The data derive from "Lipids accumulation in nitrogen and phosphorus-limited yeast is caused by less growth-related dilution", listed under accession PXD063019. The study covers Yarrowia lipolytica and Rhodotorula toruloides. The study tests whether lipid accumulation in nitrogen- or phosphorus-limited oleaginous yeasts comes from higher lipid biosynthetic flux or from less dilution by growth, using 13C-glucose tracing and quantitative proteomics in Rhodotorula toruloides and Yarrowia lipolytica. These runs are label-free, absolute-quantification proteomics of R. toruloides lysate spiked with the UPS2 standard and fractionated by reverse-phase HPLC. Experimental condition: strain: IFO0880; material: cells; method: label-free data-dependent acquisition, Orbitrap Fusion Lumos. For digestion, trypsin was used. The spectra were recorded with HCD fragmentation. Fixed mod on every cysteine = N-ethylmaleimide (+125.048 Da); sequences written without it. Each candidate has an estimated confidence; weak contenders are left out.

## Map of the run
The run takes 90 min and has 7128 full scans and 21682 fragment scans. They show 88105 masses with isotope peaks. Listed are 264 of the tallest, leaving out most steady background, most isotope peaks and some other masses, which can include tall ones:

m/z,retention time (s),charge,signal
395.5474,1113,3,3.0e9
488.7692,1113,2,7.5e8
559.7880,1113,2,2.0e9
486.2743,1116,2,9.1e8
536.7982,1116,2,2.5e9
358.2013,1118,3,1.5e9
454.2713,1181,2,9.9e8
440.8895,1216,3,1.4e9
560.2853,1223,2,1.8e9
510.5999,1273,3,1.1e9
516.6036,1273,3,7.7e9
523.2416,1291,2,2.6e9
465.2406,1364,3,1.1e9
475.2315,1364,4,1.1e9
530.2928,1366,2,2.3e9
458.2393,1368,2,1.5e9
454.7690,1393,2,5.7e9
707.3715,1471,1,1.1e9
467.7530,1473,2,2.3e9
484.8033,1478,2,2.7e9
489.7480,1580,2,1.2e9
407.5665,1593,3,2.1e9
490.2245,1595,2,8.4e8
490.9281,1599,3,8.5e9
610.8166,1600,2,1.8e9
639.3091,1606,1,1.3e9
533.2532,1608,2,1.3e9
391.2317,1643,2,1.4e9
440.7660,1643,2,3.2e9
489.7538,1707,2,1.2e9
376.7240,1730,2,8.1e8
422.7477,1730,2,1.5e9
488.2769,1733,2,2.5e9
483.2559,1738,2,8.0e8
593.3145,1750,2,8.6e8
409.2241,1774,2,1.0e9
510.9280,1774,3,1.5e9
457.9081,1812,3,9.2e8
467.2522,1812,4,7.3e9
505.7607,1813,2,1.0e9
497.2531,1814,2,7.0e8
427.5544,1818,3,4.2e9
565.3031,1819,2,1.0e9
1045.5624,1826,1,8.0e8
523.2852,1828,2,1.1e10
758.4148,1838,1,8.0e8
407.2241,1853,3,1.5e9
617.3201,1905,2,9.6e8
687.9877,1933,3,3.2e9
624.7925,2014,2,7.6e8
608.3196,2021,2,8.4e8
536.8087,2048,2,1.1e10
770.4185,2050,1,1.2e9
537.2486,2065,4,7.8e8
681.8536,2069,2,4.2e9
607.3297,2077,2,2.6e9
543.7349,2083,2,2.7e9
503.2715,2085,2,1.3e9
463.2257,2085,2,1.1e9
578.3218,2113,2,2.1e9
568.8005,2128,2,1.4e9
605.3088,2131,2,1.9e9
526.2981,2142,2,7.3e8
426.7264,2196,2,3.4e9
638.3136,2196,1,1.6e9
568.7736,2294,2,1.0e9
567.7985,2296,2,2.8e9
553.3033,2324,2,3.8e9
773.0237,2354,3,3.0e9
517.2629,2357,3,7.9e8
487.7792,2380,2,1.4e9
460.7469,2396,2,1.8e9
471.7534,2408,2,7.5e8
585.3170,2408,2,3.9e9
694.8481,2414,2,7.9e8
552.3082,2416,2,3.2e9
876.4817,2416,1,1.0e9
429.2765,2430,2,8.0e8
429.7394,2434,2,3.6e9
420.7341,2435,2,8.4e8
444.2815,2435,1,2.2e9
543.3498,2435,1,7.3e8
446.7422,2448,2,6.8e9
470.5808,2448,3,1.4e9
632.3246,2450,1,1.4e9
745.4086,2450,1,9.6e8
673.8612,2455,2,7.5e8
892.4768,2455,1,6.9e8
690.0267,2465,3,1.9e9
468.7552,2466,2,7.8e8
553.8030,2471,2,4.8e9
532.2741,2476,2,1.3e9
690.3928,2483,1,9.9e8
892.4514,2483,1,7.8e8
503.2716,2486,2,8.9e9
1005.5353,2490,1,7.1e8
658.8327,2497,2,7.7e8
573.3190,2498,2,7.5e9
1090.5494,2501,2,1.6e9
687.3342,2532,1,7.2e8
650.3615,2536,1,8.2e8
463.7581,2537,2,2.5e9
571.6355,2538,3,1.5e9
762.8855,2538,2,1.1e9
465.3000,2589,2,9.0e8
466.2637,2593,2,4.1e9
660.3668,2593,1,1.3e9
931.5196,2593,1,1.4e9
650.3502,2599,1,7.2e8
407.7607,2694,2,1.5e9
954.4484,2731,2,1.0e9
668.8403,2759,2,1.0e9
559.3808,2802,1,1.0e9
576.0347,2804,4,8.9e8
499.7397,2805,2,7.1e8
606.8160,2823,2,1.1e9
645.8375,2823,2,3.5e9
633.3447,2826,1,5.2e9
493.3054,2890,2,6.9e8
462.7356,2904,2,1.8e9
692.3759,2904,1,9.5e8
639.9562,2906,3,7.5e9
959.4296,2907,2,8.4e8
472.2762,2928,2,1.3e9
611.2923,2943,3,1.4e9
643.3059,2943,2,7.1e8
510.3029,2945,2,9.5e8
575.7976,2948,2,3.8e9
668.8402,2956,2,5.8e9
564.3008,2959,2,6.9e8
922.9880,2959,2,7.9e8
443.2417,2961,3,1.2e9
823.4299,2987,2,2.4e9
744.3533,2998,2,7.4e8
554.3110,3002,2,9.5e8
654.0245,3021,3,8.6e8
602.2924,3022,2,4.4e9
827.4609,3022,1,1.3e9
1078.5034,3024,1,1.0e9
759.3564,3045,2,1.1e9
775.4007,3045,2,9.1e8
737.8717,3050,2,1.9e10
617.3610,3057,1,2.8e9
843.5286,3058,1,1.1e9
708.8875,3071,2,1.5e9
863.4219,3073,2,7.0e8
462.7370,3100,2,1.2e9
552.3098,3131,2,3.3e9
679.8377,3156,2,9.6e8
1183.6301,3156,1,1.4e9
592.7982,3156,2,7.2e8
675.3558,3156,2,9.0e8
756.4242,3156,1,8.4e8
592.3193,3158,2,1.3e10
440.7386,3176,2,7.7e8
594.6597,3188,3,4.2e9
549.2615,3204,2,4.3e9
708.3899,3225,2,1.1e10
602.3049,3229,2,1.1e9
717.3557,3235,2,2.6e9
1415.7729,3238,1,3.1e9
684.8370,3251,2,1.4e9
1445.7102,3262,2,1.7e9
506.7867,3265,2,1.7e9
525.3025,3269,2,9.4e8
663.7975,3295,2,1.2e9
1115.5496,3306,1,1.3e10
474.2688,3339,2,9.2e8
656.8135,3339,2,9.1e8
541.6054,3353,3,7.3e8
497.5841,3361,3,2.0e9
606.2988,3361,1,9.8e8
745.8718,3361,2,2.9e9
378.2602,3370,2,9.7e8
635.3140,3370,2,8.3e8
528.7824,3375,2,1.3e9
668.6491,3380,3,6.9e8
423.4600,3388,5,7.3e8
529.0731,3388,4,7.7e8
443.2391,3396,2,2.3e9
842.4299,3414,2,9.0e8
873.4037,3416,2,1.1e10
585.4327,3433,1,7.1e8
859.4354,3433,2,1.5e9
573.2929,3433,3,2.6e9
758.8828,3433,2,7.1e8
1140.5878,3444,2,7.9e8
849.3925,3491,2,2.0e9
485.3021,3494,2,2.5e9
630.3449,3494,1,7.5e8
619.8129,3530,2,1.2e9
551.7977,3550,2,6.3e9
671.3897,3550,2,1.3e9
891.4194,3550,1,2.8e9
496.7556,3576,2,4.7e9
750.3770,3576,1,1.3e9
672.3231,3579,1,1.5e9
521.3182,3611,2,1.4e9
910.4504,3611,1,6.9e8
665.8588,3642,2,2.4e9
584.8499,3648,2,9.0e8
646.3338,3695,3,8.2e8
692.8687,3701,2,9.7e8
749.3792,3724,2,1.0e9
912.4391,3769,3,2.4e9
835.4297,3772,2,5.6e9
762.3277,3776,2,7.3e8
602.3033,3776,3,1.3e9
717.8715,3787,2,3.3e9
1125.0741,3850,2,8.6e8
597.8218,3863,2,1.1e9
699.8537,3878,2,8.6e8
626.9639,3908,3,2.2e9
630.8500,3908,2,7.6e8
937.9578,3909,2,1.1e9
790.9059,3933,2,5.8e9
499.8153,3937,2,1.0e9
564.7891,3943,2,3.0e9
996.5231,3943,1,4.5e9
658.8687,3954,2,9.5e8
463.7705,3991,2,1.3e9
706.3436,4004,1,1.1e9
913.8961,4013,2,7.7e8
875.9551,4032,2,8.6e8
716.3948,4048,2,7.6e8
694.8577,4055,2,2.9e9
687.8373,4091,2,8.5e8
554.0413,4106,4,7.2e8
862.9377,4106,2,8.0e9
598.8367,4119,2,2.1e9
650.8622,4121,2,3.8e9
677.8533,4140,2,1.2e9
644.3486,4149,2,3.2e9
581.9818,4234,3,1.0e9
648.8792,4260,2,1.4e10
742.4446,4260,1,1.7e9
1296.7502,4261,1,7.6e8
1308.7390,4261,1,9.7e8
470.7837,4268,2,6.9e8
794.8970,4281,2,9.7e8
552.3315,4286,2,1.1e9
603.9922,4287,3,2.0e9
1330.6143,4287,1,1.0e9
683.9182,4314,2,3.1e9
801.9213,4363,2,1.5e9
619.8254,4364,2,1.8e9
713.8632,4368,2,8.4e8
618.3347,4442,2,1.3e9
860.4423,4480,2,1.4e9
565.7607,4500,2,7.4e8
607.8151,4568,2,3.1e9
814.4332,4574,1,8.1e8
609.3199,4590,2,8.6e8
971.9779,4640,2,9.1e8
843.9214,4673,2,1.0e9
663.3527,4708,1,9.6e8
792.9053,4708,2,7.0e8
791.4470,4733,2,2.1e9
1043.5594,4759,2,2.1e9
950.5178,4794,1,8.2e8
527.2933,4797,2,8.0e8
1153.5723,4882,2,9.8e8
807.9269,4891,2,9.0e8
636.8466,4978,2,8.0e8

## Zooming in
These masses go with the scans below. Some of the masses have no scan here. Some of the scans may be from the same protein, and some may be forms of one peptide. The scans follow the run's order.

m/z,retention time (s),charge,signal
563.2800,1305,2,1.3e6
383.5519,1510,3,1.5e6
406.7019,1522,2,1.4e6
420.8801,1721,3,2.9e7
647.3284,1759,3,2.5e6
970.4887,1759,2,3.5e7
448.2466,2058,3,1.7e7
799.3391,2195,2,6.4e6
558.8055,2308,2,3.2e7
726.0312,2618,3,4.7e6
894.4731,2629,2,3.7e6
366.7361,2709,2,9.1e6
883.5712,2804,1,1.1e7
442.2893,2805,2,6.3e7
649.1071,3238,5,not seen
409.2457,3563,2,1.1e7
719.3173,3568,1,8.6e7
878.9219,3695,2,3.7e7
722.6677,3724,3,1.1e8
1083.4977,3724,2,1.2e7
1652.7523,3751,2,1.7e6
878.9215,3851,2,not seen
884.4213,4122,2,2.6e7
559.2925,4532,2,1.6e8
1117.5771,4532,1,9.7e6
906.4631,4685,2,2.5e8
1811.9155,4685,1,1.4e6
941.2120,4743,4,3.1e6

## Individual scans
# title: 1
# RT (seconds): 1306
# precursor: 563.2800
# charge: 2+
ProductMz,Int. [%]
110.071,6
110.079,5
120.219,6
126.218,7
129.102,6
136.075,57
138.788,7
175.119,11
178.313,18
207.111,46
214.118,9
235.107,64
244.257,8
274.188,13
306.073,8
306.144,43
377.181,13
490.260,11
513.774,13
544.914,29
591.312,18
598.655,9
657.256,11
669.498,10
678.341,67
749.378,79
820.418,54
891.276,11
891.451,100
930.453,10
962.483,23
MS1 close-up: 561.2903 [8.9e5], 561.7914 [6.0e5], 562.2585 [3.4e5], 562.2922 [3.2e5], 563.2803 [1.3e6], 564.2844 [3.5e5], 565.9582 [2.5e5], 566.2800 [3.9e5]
Peptide call: YAAAASTSEVR
How sure: high, 99%
From: BY PROTMAP: gi|472586741|gb|EMS24260.1| zinc finger, C2H5-type domain containing protein [Rhodosporidium toruloides NP11] gi|647398155|emb|CDR41782.1| RHTO0S06e06194g1_1 [Rhodosporidium toruloides] (FGENESH: predicted gene_3.430, A0A0K3CB52)
Matched peaks: 136.075 -> imm. Y | 175.119 -> y1 | 207.111 -> a2 | 214.118 -> internal AAA | 235.107 -> b2 | 274.188 -> y2 | 306.144 -> b3 | 377.181 -> b4 | 490.260 -> y4 | 591.312 -> y5 | 678.341 -> y6 | 749.378 -> y7 | 820.418 -> y8 | 891.451 -> y9 | 962.483 -> y10

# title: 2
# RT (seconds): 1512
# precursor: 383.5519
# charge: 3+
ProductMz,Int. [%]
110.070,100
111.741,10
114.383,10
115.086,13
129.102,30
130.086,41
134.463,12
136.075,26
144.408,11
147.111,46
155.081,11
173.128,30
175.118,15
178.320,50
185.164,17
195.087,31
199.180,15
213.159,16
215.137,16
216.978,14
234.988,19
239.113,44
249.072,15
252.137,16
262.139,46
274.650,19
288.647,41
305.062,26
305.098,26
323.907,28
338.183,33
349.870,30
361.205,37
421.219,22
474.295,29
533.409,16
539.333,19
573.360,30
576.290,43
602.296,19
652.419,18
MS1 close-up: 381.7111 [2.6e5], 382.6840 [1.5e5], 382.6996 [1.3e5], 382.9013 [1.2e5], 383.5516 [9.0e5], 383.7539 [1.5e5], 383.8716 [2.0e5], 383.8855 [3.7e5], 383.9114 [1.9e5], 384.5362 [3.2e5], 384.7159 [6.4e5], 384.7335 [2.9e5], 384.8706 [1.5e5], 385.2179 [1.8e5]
Peptide call: THSIHVIVDK
How sure: high, 99%
From: triacylglycerol lipase (RHTO0S_03e07382g, A0A061ASB8)
Matched peaks: 110.070 -> imm. H | 129.102 -> y1-H2O | 130.086 -> y1-NH3 | 147.111 -> y1 | 185.164 -> internal VI-CO | 213.159 -> internal VI | 239.113 -> b2 | 262.139 -> y2 | 288.647 -> b5++ | 338.183 -> b6++ | 349.870 -> y9+++ | 361.205 -> y3 | 421.219 -> b4-H2O | 474.295 -> y4 | 573.360 -> y5 | 576.290 -> b5

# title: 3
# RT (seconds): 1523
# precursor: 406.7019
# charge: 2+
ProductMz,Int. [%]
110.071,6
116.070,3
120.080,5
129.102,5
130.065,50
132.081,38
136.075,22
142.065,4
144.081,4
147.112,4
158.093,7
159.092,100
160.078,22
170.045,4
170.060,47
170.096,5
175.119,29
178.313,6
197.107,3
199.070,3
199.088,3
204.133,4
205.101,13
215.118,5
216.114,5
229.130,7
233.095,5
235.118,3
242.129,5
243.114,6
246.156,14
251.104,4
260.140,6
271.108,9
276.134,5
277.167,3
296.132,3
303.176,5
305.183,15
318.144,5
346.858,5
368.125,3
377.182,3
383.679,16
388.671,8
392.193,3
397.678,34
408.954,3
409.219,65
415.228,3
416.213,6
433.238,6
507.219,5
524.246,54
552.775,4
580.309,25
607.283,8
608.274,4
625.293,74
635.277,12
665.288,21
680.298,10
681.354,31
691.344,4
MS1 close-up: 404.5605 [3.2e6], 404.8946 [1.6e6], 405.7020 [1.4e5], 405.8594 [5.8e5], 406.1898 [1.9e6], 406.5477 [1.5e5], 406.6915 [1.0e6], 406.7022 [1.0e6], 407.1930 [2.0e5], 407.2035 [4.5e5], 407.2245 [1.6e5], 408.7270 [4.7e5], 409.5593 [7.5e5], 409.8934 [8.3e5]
Peptide call: MTFQTGK
How sure: fairly high, 90%
From: Coatomer subunit gamma (FGENESH: predicted gene_5.326, A0A0K3CEE4)
Matched peaks: 120.080 -> imm. F | 129.102 -> y1-H2O | 147.112 -> y1 | 204.133 -> y2 | 205.101 -> a2 | 233.095 -> b2 | 305.183 -> y3 | 415.228 -> y4-H2O | 416.213 -> y4-NH3 | 433.238 -> y4 | 580.309 -> y5 | 681.354 -> y6

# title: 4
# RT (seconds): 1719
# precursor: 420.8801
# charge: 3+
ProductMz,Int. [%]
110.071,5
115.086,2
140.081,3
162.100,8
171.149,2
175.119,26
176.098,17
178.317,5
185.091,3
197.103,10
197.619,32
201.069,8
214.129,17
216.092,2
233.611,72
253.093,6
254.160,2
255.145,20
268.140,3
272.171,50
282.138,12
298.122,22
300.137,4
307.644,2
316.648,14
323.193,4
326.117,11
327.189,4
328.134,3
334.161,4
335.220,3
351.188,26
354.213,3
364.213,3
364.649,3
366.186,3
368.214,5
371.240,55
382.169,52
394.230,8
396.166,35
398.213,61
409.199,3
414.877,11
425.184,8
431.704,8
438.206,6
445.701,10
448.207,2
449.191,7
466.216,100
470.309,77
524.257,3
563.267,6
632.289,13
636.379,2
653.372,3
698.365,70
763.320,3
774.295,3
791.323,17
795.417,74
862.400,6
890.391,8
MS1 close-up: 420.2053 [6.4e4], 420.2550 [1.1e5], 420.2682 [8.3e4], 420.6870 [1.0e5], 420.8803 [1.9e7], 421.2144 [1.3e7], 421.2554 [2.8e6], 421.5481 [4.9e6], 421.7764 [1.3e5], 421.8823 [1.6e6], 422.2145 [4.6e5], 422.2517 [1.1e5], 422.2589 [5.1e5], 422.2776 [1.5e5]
Peptide call: GRHDPCVVPR
How sure: high, 99%
From: Chorismate synthase (FGENESH: predicted gene_5.249, A0A0K3CD71)
Matched peaks: 110.071 -> imm. H | 175.119 -> y1 | 176.098 -> b3++ | 197.103 -> b2-NH3 | 214.129 -> b2 | 233.611 -> b4++ | 253.093 -> internal HD | 254.160 -> y2-H2O | 255.145 -> y2-NH3 | 272.171 -> y2 | 282.138 -> b5++ | 298.122 -> internal PC-CO | 300.137 -> internal CV-CO | 323.193 -> a3 | 326.117 -> internal PC | 328.134 -> internal CV | 334.161 -> b3-NH3 | 351.188 -> b3 | 354.213 -> y3-NH3 | 371.240 -> y3 | 396.166 -> b6++ | 398.213 -> y6++ | 414.877 -> parent-H2O+++ | 425.184 -> internal PCV | 445.701 -> b7++ | 448.207 -> b4-H2O | 449.191 -> b4-NH3 | 466.216 -> b4 | 470.309 -> y4 | 524.257 -> y8++ | 563.267 -> b5 | 698.365 -> y5 | 774.295 -> b6-NH3 | 791.323 -> b6 | 795.417 -> y6 | 862.400 -> a7 | 890.391 -> b7

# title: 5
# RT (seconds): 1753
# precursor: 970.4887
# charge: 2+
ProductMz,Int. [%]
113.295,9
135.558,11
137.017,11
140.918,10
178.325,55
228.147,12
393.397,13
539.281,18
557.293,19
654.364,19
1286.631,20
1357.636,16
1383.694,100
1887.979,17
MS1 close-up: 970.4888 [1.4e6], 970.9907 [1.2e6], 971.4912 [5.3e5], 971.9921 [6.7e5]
Peptide call: PISSATPAASGSTSAPNAPQK
How sure: low, 60%
From: DUF3835 domain-containing protein (FGENESH: predicted gene_8.35, A0A0K3CF43), if the peptide is right
Matched peaks: 539.281 -> b6-H2O | 557.293 -> b6 | 654.364 -> y6 | 1286.631 -> b15 | 1383.694 -> b16

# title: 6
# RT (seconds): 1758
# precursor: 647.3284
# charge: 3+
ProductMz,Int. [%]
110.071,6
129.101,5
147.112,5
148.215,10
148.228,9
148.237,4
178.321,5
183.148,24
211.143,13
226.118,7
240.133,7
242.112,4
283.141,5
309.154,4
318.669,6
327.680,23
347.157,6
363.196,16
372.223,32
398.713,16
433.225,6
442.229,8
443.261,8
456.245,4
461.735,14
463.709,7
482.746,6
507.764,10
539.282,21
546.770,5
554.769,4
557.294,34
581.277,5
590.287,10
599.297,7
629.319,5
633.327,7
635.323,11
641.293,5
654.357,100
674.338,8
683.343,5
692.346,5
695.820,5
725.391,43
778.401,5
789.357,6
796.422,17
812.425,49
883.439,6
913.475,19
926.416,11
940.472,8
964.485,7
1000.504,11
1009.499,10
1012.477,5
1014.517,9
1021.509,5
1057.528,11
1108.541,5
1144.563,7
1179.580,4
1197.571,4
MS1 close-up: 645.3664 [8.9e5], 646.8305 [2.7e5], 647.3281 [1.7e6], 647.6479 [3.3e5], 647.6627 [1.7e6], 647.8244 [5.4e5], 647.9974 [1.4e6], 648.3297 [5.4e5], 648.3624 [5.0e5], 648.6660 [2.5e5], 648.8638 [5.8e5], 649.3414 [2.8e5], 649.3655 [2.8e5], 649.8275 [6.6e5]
Peptide call: PISSATPAASGSTSAPNAPQK
How sure: high, 99%
From: DUF3835 domain-containing protein (FGENESH: predicted gene_8.35, A0A0K3CF43)
Matched peaks: 129.101 -> y1-H2O | 147.112 -> y1 | 183.148 -> a2 | 211.143 -> b2 | 226.118 -> internal PQ | 240.133 -> internal PAA | 283.141 -> internal APN | 327.680 -> y6++ | 347.157 -> internal SSAT | 363.196 -> y7++ | 372.223 -> y3 | 443.261 -> y4 | 456.245 -> b5 | 539.282 -> b6-H2O | 557.294 -> b6 | 599.297 -> y13-H2O++ | 654.357 -> b7 | 683.343 -> y15-H2O++ | 692.346 -> y15++ | 725.391 -> b8 | 778.401 -> y17++ | 796.422 -> b9 | 812.425 -> y8 | 883.439 -> b10 | 913.475 -> y9 | 940.472 -> b11 | 1000.504 -> y10 | 1009.499 -> b12-H2O | 1057.528 -> y11 | 1144.563 -> y12 | 1197.571 -> b14-H2O

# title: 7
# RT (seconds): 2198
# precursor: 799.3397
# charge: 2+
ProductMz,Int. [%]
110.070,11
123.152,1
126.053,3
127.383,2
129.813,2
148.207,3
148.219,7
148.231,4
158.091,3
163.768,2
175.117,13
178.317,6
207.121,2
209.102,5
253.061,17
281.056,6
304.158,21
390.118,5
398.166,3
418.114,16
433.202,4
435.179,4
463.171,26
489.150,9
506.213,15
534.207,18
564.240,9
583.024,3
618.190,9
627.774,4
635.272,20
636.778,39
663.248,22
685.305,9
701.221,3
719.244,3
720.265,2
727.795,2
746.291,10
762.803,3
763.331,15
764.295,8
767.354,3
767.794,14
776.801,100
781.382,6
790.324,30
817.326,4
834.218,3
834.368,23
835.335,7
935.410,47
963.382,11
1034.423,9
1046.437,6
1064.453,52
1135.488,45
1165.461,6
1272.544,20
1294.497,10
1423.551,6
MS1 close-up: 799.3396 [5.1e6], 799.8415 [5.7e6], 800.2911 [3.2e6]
Peptide call: CPHAETAQAMEER
How sure: high, 99%
From: Chorismate synthase (FGENESH: predicted gene_5.249, A0A0K3CD71)
Matched peaks: 110.070 -> imm. H | 158.091 -> y1-NH3 | 175.117 -> y1 | 209.102 -> internal HA | 304.158 -> y2 | 433.202 -> y3 | 435.179 -> a3 | 463.171 -> b3 | 506.213 -> a4 | 534.207 -> b4 | 564.240 -> y4 | 627.774 -> y11-H2O++ | 635.272 -> y5 | 636.778 -> y11++ | 663.248 -> b5 | 685.305 -> y12++ | 746.291 -> b6-H2O | 763.331 -> y6 | 764.295 -> b6 | 790.324 -> parent-H2O++ | 817.326 -> b7-H2O | 834.368 -> y7 | 835.335 -> b7 | 935.410 -> y8 | 963.382 -> b8 | 1034.423 -> b9 | 1046.437 -> y9-H2O | 1064.453 -> y9 | 1135.488 -> y10 | 1165.461 -> b10 | 1272.544 -> y11 | 1294.497 -> b11 | 1423.551 -> b12

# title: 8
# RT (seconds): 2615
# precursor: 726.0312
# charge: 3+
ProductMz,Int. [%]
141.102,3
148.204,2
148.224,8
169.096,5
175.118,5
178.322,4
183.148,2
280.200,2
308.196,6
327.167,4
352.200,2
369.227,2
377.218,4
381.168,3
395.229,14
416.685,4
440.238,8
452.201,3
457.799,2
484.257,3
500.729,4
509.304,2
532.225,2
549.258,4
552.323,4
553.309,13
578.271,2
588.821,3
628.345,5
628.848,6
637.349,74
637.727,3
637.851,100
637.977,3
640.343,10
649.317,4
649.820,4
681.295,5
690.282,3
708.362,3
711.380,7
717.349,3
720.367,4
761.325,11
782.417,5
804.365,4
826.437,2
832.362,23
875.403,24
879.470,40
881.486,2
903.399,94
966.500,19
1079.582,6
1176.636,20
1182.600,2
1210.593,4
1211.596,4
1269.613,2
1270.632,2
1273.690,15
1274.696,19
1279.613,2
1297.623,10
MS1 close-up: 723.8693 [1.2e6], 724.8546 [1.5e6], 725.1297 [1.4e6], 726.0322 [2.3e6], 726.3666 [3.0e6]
Peptide call: MRDESAAAAPPLSPAASPSPPR
How sure: high, 99%
From: High-affinity nickel-transport protein-domain containing protein (AAT19DRAFT_9820, A0A2T0A140)
Matched peaks: 141.102 -> internal AP-CO | 169.096 -> internal AP | 175.118 -> y1 | 308.196 -> internal PPL | 327.167 -> internal SPAA | 352.200 -> y3-NH3 | 369.227 -> y3 | 381.168 -> b7++ | 395.229 -> internal PPLS | 416.685 -> b8++ | 440.238 -> y9++ | 452.201 -> b9++ | 500.729 -> b10++ | 532.225 -> b4 | 549.258 -> b11++ | 553.309 -> y5 | 588.821 -> y12++ | 628.345 -> y13-H2O++ | 628.848 -> y13-H2O++ iso1 | 637.349 -> y13++ | 637.851 -> y13++ iso1 | 640.343 -> y6 | 649.317 -> b13++ | 649.820 -> b13++ iso1 | 690.282 -> b6 | 711.380 -> y7 | 761.325 -> b7 | 782.417 -> y8 | 804.365 -> a8 | 832.362 -> b8 | 875.403 -> a9 | 879.470 -> y9 | 903.399 -> b9 | 966.500 -> y10 | 1079.582 -> y11 | 1176.636 -> y12 | 1182.600 -> a12 | 1210.593 -> b12 | 1211.596 -> b12 iso1 | 1273.690 -> y13 | 1274.696 -> y13 iso1 | 1279.613 -> b13-H2O | 1297.623 -> b13

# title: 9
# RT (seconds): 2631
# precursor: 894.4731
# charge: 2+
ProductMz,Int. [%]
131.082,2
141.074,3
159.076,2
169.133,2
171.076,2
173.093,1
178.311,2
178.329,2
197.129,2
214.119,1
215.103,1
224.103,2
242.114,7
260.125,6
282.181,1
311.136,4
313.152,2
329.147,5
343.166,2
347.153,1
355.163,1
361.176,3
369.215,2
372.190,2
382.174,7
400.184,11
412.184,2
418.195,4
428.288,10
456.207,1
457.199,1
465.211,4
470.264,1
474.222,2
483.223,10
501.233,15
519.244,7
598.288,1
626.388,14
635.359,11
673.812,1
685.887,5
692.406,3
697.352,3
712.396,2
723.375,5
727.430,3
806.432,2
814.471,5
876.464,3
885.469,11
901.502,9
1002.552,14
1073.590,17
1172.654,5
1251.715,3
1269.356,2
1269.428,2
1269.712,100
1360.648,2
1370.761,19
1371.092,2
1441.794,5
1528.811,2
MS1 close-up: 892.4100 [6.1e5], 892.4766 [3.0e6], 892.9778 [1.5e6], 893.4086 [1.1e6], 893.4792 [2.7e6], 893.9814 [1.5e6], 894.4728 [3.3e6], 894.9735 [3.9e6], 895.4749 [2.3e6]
Peptide call: SATSATPVATSSTPTPALK
How sure: high, 99%
From: DUF3835 domain-containing protein (FGENESH: predicted gene_8.35, A0A0K3CF43)
Matched peaks: 131.082 -> a2 | 159.076 -> b2 | 169.133 -> internal PV-CO | 173.093 -> internal AT | 197.129 -> internal PV | 242.114 -> b3-H2O | 260.125 -> b3 | 282.181 -> internal PAL | 329.147 -> b4-H2O | 347.153 -> b4 | 361.176 -> internal TSAT | 369.215 -> internal ATPV | 400.184 -> b5-H2O | 418.195 -> b5 | 428.288 -> y4 | 501.233 -> b6-H2O | 519.244 -> b6 | 598.288 -> b7-H2O | 626.388 -> y6 | 635.359 -> y13++ | 685.887 -> y14++ | 697.352 -> b8-H2O | 712.396 -> y15-H2O++ | 727.430 -> y7 | 806.432 -> y17-H2O++ | 814.471 -> y8 | 885.469 -> parent-H2O++ | 901.502 -> y9 | 1002.552 -> y10 | 1073.590 -> y11 | 1172.654 -> y12 | 1251.715 -> y13-H2O | 1269.712 -> y13 | 1360.648 -> b15 | 1370.761 -> y14 | 1441.794 -> y15 | 1528.811 -> y16

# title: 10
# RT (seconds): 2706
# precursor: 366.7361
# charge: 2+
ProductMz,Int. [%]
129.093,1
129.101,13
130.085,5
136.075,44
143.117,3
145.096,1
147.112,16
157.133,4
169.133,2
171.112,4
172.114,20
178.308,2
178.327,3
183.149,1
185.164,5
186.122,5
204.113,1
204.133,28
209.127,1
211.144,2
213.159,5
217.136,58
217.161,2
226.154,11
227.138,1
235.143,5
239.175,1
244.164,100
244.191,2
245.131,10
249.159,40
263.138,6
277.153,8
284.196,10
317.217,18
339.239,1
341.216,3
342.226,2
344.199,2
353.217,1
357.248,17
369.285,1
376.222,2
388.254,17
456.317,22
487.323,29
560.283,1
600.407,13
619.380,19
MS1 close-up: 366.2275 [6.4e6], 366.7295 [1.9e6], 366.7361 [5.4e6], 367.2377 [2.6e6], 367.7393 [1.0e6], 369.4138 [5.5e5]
Peptide call: unknown

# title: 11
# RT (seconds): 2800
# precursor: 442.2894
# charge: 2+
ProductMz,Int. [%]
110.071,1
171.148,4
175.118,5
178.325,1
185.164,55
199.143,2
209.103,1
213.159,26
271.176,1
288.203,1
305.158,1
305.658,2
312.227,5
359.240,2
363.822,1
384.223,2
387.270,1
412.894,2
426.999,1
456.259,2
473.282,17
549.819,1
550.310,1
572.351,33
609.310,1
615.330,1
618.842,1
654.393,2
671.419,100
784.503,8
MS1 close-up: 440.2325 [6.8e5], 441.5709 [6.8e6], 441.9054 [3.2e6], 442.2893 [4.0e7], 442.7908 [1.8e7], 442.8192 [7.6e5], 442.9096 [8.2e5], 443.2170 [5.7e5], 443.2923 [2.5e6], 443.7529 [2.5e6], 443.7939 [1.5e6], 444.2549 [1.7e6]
Peptide call: VIVVNAIR
How sure: high, 99%
From: Coatomer subunit gamma (FGENESH: predicted gene_5.326, A0A0K3CEE4)
Matched peaks: 171.148 -> internal VV-CO | 175.118 -> y1 | 185.164 -> a2 | 199.143 -> internal VV | 213.159 -> b2 | 271.176 -> y2-NH3 | 288.203 -> y2 | 312.227 -> b3 | 359.240 -> y3 | 384.223 -> internal VVNA | 456.259 -> y4-NH3 | 473.282 -> y4 | 572.351 -> y5 | 654.393 -> y6-NH3 | 671.419 -> y6 | 784.503 -> y7

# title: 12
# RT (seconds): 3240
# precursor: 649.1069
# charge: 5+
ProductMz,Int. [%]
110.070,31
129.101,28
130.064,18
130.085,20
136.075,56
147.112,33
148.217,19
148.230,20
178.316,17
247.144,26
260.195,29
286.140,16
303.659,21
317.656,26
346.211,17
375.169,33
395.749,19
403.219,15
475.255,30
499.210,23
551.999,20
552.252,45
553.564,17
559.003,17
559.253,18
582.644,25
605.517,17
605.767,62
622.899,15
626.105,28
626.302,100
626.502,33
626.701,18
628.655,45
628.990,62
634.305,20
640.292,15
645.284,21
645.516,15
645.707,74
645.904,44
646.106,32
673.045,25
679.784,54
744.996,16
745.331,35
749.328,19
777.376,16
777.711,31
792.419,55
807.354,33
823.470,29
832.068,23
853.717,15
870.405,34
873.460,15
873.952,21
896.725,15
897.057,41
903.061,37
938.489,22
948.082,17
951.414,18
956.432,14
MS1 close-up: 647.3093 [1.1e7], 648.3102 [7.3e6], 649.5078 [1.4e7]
Peptide call: DQRPHDYTETDHYPRPSHADWTYLLK
How sure: fairly high, 90%
From: Chorismate synthase (FGENESH: predicted gene_5.249, A0A0K3CD71)
Matched peaks: 110.070 -> imm. H | 129.101 -> y1-H2O | 130.085 -> y1-NH3 | 136.075 -> imm. Y | 147.112 -> y1 | 260.195 -> y2 | 317.656 -> b5++ | 375.169 -> b6++ | 499.210 -> b12+++ | 553.564 -> b13+++ | 626.105 -> y25^5 | 626.302 -> y25^5 iso1 | 626.502 -> y25^5 iso2 | 626.701 -> y25^5 iso3 | 628.655 -> y15+++ | 628.990 -> y15+++ iso1 | 634.305 -> b5 | 645.707 -> parent-NH3^5 | 645.904 -> parent-NH3^5 iso1 | 646.106 -> parent-NH3^5 iso2 | 679.784 -> b11++ | 744.996 -> b18+++ | 745.331 -> b18+++ iso1 | 749.328 -> b6 | 777.376 -> y19+++ | 777.711 -> y19+++ iso1 | 792.419 -> y13++ | 823.470 -> y6 | 873.952 -> y14++ | 938.489 -> y7

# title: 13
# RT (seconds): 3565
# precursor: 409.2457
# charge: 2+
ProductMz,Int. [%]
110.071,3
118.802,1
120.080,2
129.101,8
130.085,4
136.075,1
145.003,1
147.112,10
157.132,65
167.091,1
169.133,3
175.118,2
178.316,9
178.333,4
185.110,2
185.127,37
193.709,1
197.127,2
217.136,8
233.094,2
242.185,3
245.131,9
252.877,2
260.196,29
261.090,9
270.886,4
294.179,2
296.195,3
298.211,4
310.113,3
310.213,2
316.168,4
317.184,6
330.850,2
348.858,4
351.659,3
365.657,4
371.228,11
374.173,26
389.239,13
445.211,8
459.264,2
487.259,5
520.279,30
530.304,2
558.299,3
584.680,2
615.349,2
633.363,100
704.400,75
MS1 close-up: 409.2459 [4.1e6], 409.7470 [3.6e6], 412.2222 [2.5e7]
Peptide call: LALMELK
How sure: high, 99%
From: Proteophosphoglycan ppg4 (AAT19DRAFT_10863, A0A2S9ZY70)
Matched peaks: 129.101 -> y1-H2O | 130.085 -> y1-NH3 | 147.112 -> y1 | 157.132 -> a2 | 185.127 -> b2 | 217.136 -> internal LM-CO | 233.094 -> internal ME-CO | 242.185 -> y2-H2O | 245.131 -> internal LM | 260.196 -> y2 | 261.090 -> internal ME | 298.211 -> b3 | 316.168 -> internal ALM | 317.184 -> y5++ | 371.228 -> y3-H2O | 374.173 -> internal LME | 389.239 -> y3 | 445.211 -> internal ALME | 487.259 -> internal LMEL | 520.279 -> y4 | 558.299 -> b5 | 615.349 -> y5-H2O | 633.363 -> y5 | 704.400 -> y6

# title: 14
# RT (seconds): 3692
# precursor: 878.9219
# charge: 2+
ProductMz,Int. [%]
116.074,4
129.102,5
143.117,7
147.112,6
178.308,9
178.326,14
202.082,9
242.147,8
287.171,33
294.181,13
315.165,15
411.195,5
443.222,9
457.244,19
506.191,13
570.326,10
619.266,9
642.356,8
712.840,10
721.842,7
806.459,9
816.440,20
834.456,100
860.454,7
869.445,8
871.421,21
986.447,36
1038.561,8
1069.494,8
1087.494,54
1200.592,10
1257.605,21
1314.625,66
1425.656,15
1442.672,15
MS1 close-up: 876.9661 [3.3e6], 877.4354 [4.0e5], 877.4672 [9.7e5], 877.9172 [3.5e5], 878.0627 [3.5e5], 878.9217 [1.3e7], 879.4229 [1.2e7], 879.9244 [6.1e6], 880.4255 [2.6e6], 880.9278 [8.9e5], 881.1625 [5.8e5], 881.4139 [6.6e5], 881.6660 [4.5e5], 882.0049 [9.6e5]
Peptide call: SGGIQGGITN[Deamidated]GEDIYFK
How sure: high, 99%
From: Chorismate synthase (FGENESH: predicted gene_5.249, A0A0K3CD71)
Matched peaks: 129.102 -> y1-H2O | 147.112 -> y1 | 202.082 -> b3 | 287.171 -> a4 | 294.181 -> y2 | 315.165 -> b4 | 443.222 -> b5 | 457.244 -> y3 | 570.326 -> y4 | 712.840 -> y13-H2O++ | 721.842 -> y13++ | 871.421 -> y7 | 986.447 -> y8 | 1069.494 -> y9-H2O | 1087.494 -> y9 | 1200.592 -> y10 | 1257.605 -> y11 | 1314.625 -> y12 | 1425.656 -> y13-NH3 | 1442.672 -> y13

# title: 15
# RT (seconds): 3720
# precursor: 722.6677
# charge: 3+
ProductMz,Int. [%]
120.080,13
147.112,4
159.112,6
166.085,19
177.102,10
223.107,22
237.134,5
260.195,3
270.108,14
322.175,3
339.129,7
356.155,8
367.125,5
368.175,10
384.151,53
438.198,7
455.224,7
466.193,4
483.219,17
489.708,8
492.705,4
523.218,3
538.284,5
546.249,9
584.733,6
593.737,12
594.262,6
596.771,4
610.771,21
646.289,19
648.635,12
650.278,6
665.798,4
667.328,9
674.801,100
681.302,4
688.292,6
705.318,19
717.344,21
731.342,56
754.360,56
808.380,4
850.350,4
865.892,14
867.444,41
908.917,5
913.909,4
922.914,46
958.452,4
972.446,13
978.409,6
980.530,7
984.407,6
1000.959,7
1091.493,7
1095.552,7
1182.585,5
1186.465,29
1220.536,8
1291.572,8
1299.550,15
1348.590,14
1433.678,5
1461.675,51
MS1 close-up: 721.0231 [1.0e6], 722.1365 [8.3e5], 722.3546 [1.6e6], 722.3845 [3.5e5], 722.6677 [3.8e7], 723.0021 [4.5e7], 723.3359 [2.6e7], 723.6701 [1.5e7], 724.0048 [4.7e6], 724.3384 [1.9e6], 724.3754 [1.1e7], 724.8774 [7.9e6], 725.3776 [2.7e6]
Peptide call: VHMPESSTDSDLLSEDYLK
How sure: high, 99%
From: Chorismate synthase (FGENESH: predicted gene_5.249, A0A0K3CD71)
Matched peaks: 147.112 -> y1 | 237.134 -> b2 | 260.195 -> y2 | 368.175 -> b3 | 492.705 -> b9++ | 538.284 -> y4 | 584.733 -> b11-H2O++ | 593.737 -> b11++ | 650.278 -> b12++ | 667.328 -> y5 | 681.302 -> b6 | 754.360 -> y6 | 867.444 -> y7 | 980.530 -> y8 | 984.407 -> b9 | 1095.552 -> y9 | 1182.585 -> y10 | 1186.465 -> b11 | 1299.550 -> b12

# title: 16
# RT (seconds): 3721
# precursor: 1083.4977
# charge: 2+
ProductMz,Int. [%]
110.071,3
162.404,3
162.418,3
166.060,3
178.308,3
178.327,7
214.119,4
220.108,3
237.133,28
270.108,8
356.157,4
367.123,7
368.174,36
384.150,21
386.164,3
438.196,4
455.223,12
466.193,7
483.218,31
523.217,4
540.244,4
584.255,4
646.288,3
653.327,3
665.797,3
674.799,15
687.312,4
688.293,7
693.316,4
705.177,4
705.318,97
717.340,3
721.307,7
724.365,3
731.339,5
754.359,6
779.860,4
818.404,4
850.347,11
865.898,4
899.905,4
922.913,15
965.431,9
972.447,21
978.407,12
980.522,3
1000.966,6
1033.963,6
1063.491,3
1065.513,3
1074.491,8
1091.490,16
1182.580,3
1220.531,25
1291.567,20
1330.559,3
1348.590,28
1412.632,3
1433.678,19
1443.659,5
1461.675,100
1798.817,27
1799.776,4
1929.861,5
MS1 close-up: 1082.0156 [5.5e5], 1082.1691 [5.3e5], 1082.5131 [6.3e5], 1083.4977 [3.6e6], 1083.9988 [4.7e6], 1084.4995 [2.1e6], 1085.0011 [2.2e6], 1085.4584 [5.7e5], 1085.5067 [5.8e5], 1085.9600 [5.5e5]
Same neutral mass as scan 15, at another charge and at about the same time. Recurring here: scan 15's b2, b3, y6, y8 and y10.
Peptide call: VHMPESSTDSDLLSEDYLK
How sure: fairly high, 90%
From: Chorismate synthase (FGENESH: predicted gene_5.249, A0A0K3CD71)
Matched peaks: 110.071 -> imm. H | 237.133 -> b2 | 368.174 -> b3 | 754.359 -> y6 | 899.905 -> y16++ | 965.431 -> y17++ | 980.522 -> y8 | 1033.963 -> y18++ | 1074.491 -> parent-H2O++ | 1182.580 -> y10 | 1412.632 -> b13 | 1798.817 -> y16 | 1929.861 -> y17

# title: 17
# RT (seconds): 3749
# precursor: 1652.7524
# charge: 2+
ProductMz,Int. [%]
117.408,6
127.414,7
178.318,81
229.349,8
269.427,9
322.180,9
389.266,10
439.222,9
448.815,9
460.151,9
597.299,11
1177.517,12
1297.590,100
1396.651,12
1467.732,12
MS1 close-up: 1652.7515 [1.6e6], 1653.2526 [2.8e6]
Peptide call: DAIDSVAM[Oxidation]ASEASGVASTSAAVPSASETQSAYEK
How sure: low, 60%
From: Coatomer subunit gamma (FGENESH: predicted gene_5.326, A0A0K3CEE4), if the peptide is right
Matched peaks: 439.222 -> y3 | 597.299 -> y5 | 1177.517 -> b12 | 1297.590 -> y12 | 1396.651 -> y13 | 1467.732 -> y14

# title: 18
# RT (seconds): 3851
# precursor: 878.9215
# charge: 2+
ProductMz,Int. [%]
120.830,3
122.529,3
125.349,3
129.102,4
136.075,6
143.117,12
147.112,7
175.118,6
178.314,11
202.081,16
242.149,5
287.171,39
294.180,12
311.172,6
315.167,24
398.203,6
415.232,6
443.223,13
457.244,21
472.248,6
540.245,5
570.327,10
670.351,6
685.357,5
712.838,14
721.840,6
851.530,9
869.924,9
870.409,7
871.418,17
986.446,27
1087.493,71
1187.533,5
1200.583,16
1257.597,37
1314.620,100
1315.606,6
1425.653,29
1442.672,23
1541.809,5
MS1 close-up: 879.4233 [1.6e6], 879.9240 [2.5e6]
The same precursor as scan 14, but 3 min later. Shared peaks include scan 14's y7, y8, y9, y10, y11, y12, y13 and y13++.
Peptide call: SGGIQGGITN[Deamidated]GEDIYFK
How sure: high, 99%
From: Chorismate synthase (FGENESH: predicted gene_5.249, A0A0K3CD71)
Matched peaks: 129.102 -> y1-H2O | 136.075 -> imm. Y | 147.112 -> y1 | 202.081 -> b3 | 242.149 -> internal IQ | 287.171 -> a4 | 294.180 -> y2 | 315.167 -> b4 | 415.232 -> a5 | 443.223 -> b5 | 457.244 -> y3 | 540.245 -> b7-NH3 | 570.327 -> y4 | 670.351 -> b8 | 685.357 -> y5 | 712.838 -> y13-H2O++ | 721.840 -> y13++ | 869.924 -> parent-H2O++ | 870.409 -> parent-NH3++ | 871.418 -> y7 | 986.446 -> y8 | 1087.493 -> y9 | 1200.583 -> y10 | 1257.597 -> y11 | 1314.620 -> y12 | 1425.653 -> y13-NH3 | 1442.672 -> y13

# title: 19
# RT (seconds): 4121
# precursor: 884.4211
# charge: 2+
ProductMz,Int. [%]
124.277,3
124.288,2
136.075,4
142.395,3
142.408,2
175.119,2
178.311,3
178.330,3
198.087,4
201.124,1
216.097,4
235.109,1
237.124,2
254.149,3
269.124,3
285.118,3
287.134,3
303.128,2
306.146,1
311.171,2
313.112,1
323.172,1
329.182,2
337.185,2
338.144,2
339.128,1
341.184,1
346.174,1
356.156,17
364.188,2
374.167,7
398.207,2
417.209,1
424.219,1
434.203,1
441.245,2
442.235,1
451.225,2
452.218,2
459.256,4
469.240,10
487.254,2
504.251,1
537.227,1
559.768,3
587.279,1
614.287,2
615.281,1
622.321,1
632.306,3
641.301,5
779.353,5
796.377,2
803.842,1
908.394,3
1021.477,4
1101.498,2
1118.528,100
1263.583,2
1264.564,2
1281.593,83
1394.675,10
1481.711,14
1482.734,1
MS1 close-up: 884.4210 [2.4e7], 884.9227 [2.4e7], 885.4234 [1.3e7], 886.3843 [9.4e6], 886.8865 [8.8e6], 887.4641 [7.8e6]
Peptide call: unassigned

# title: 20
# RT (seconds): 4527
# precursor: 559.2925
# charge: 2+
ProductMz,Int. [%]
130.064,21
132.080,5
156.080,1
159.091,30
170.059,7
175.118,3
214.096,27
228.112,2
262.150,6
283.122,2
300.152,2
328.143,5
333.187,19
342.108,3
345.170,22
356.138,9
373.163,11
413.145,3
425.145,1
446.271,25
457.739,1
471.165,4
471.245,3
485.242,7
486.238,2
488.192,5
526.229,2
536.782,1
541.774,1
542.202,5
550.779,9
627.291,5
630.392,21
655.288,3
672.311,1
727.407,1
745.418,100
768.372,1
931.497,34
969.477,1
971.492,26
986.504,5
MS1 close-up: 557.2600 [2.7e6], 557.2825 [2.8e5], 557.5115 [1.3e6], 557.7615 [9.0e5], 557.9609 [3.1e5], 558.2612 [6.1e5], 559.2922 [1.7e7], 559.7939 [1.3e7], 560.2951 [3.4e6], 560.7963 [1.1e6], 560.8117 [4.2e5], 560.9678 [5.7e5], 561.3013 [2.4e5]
Peptide call: WWDALLASR
How sure: high, 99%
From: isopentenyl-diphosphate Delta-isomerase (AAT19DRAFT_16203, A0A2T0A644)
Matched peaks: 159.091 -> imm. W | 175.118 -> y1 | 262.150 -> y2 | 300.152 -> internal DAL | 333.187 -> y3 | 345.170 -> a2 | 373.163 -> b2 | 446.271 -> y4 | 457.739 -> y8-NH3++ | 488.192 -> b3 | 550.779 -> parent-NH3++ | 630.392 -> y6 | 672.311 -> b5 | 727.407 -> y7-H2O | 745.418 -> y7 | 931.497 -> y8

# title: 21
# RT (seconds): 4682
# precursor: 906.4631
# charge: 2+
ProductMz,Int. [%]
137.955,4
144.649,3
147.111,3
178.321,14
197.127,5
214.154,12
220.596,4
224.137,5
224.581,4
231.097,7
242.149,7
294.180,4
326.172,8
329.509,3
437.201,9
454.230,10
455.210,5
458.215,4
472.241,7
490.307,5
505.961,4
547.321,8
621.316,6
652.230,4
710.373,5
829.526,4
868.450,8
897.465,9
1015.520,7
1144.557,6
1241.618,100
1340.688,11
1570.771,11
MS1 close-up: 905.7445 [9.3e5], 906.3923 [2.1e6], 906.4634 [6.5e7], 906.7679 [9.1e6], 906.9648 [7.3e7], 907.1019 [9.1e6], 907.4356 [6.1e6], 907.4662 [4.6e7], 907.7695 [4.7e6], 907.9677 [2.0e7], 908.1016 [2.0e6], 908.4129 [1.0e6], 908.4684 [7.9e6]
Peptide call: QLTEVPEFASYGPVFK
How sure: high, 99%
From: Coatomer subunit gamma (FGENESH: predicted gene_5.326, A0A0K3CEE4)
Matched peaks: 147.111 -> y1 | 197.127 -> internal VP | 214.154 -> a2 | 224.137 -> b2-H2O | 231.097 -> internal TE | 242.149 -> b2 | 294.180 -> y2 | 326.172 -> b3-NH3 | 454.230 -> b4-H2O | 455.210 -> b4-NH3 | 472.241 -> b4 | 490.307 -> y4 | 547.321 -> y5 | 621.316 -> y11++ | 868.450 -> y8 | 897.465 -> parent-H2O++ | 1015.520 -> b9 | 1144.557 -> y10 | 1241.618 -> y11 | 1340.688 -> y12 | 1570.771 -> y14

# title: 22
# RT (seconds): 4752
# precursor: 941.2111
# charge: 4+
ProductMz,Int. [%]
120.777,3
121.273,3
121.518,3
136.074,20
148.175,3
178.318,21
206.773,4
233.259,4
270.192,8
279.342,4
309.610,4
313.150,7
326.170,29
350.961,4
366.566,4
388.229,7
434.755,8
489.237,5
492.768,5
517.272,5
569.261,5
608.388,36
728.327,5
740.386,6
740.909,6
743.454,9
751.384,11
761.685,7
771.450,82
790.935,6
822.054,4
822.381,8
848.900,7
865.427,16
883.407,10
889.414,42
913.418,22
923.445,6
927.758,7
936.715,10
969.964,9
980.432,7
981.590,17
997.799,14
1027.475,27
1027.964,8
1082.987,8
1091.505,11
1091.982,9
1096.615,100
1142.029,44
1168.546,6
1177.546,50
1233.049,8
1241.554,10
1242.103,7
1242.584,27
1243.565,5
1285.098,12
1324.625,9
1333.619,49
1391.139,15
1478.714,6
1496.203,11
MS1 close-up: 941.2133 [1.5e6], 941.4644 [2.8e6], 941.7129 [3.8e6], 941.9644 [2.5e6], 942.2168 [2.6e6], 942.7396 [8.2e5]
Peptide call: RIPGLAYPLDPSQATQDLESMHVVYDNPHEAAAR
How sure: high, 99%
From: Proteophosphoglycan ppg4 (AAT19DRAFT_10863, A0A2S9ZY70)
Matched peaks: 136.074 -> imm. Y | 270.192 -> b2 | 313.150 -> internal PSQ | 326.170 -> internal PLD | 388.229 -> y4 | 434.755 -> b8++ | 489.237 -> internal YPLD | 517.272 -> y5 | 608.388 -> b6 | 743.454 -> a7 | 751.384 -> y7 | 761.685 -> y20+++ | 771.450 -> b7 | 790.935 -> b15++ | 848.900 -> y15++ | 865.427 -> y8 | 889.414 -> y24+++ | 913.418 -> y16++ | 927.758 -> y25+++ | 936.715 -> parent-H2O++++ | 969.964 -> y17++ | 981.590 -> b9 | 997.799 -> y27+++ | 1027.475 -> y18++ | 1082.987 -> y19-NH3++ | 1091.505 -> y19++ | 1096.615 -> b10 | 1142.029 -> y20++ | 1168.546 -> y21-H2O++ | 1177.546 -> y21++ | 1233.049 -> y22-NH3++ | 1242.584 -> y11 | 1285.098 -> y23++ | 1324.625 -> y12-NH3 | 1333.619 -> y24++ | 1391.139 -> y25++ | 1478.714 -> y13 | 1496.203 -> y27++

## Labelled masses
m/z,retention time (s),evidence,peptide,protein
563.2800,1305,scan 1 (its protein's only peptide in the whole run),YAAAASTSEVR,"BY PROTMAP: gi|472586741|gb|EMS24260.1| zinc finger, C2H5-type domain containing protein [Rhodosporidium toruloides NP11] gi|647398155|emb|CDR41782.1| RHTO0S06e06194g1_1 [Rhodosporidium toruloides] (A0A0K3CB52) (rests on one peptide)"
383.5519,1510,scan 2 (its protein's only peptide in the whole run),THSIHVIVDK,triacylglycerol lipase (A0A061ASB8) (rests on one peptide)
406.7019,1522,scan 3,MTFQTGK,Coatomer subunit gamma (A0A0K3CEE4)
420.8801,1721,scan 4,GRHDPCVVPR,Chorismate synthase (A0A0K3CD71)
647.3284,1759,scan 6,PISSATPAASGSTSAPNAPQK,DUF3835 domain-containing protein (A0A0K3CF43)
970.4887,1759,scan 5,PISSATPAASGSTSAPNAPQK (uncertain),"DUF3835 domain-containing protein (A0A0K3CF43), if the peptide is right"
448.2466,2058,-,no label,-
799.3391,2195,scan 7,CPHAETAQAMEER,Chorismate synthase (A0A0K3CD71)
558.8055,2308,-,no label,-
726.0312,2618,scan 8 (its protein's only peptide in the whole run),MRDESAAAAPPLSPAASPSPPR,High-affinity nickel-transport protein-domain containing protein (A0A2T0A140) (rests on one peptide)
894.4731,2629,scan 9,SATSATPVATSSTPTPALK,DUF3835 domain-containing protein (A0A0K3CF43)
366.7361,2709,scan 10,no label,-
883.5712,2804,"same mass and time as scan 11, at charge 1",VIVVNAIR,Coatomer subunit gamma (A0A0K3CEE4)
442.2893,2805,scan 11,VIVVNAIR,Coatomer subunit gamma (A0A0K3CEE4)
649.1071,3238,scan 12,DQRPHDYTETDHYPRPSHADWTYLLK,Chorismate synthase (A0A0K3CD71)
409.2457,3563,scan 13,LALMELK,Proteophosphoglycan ppg4 (A0A2S9ZY70)
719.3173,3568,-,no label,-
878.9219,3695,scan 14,SGGIQGGITN[Deamidated]GEDIYFK,Chorismate synthase (A0A0K3CD71)
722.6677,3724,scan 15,VHMPESSTDSDLLSEDYLK,Chorismate synthase (A0A0K3CD71)
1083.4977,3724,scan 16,VHMPESSTDSDLLSEDYLK,Chorismate synthase (A0A0K3CD71)
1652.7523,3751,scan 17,DAIDSVAM[Oxidation]ASEASGVASTSAAVPSASETQSAYEK (uncertain),"Coatomer subunit gamma (A0A0K3CEE4), if the peptide is right"
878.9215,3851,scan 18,SGGIQGGITN[Deamidated]GEDIYFK,Chorismate synthase (A0A0K3CD71)
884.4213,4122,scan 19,no label,-
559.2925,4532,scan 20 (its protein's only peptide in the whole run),WWDALLASR,isopentenyl-diphosphate Delta-isomerase (A0A2T0A644) (rests on one peptide)
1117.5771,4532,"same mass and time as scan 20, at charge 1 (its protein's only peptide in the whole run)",WWDALLASR,isopentenyl-diphosphate Delta-isomerase (A0A2T0A644) (rests on one peptide)
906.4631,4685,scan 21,QLTEVPEFASYGPVFK,Coatomer subunit gamma (A0A0K3CEE4)
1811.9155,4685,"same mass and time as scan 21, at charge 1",QLTEVPEFASYGPVFK,Coatomer subunit gamma (A0A0K3CEE4)
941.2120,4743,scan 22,RIPGLAYPLDPSQATQDLESMHVVYDNPHEAAAR,Proteophosphoglycan ppg4 (A0A2S9ZY70)

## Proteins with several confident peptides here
- Scans 3, 11 and 21: 3 peptides of Coatomer subunit gamma (FGENESH: predicted gene_5.326, A0A0K3CEE4). These scans cover residues 394-401, 650-665 and 880-886 of its 910 residues. Scan 17 may belong here too.
- Scans 4, 7, 12, 14, 15, 16 and 18: 5 peptides of Chorismate synthase (FGENESH: predicted gene_5.249, A0A0K3CD71). These scans cover residues 87-112, 161-179, 196-208, 294-310 and 339-348 of its 410 residues.
- Scans 6 and 9: 2 peptides of DUF3835 domain-containing protein (FGENESH: predicted gene_8.35, A0A0K3CF43). These scans cover residues 201-221 and 379-397 of its 898 residues. Scan 5 may belong here too.
- Scans 13 and 22: 2 peptides of Proteophosphoglycan ppg4 (AAT19DRAFT_10863, A0A2S9ZY70). These scans cover residues 573-579 and 1135-1168 of its 1209 residues.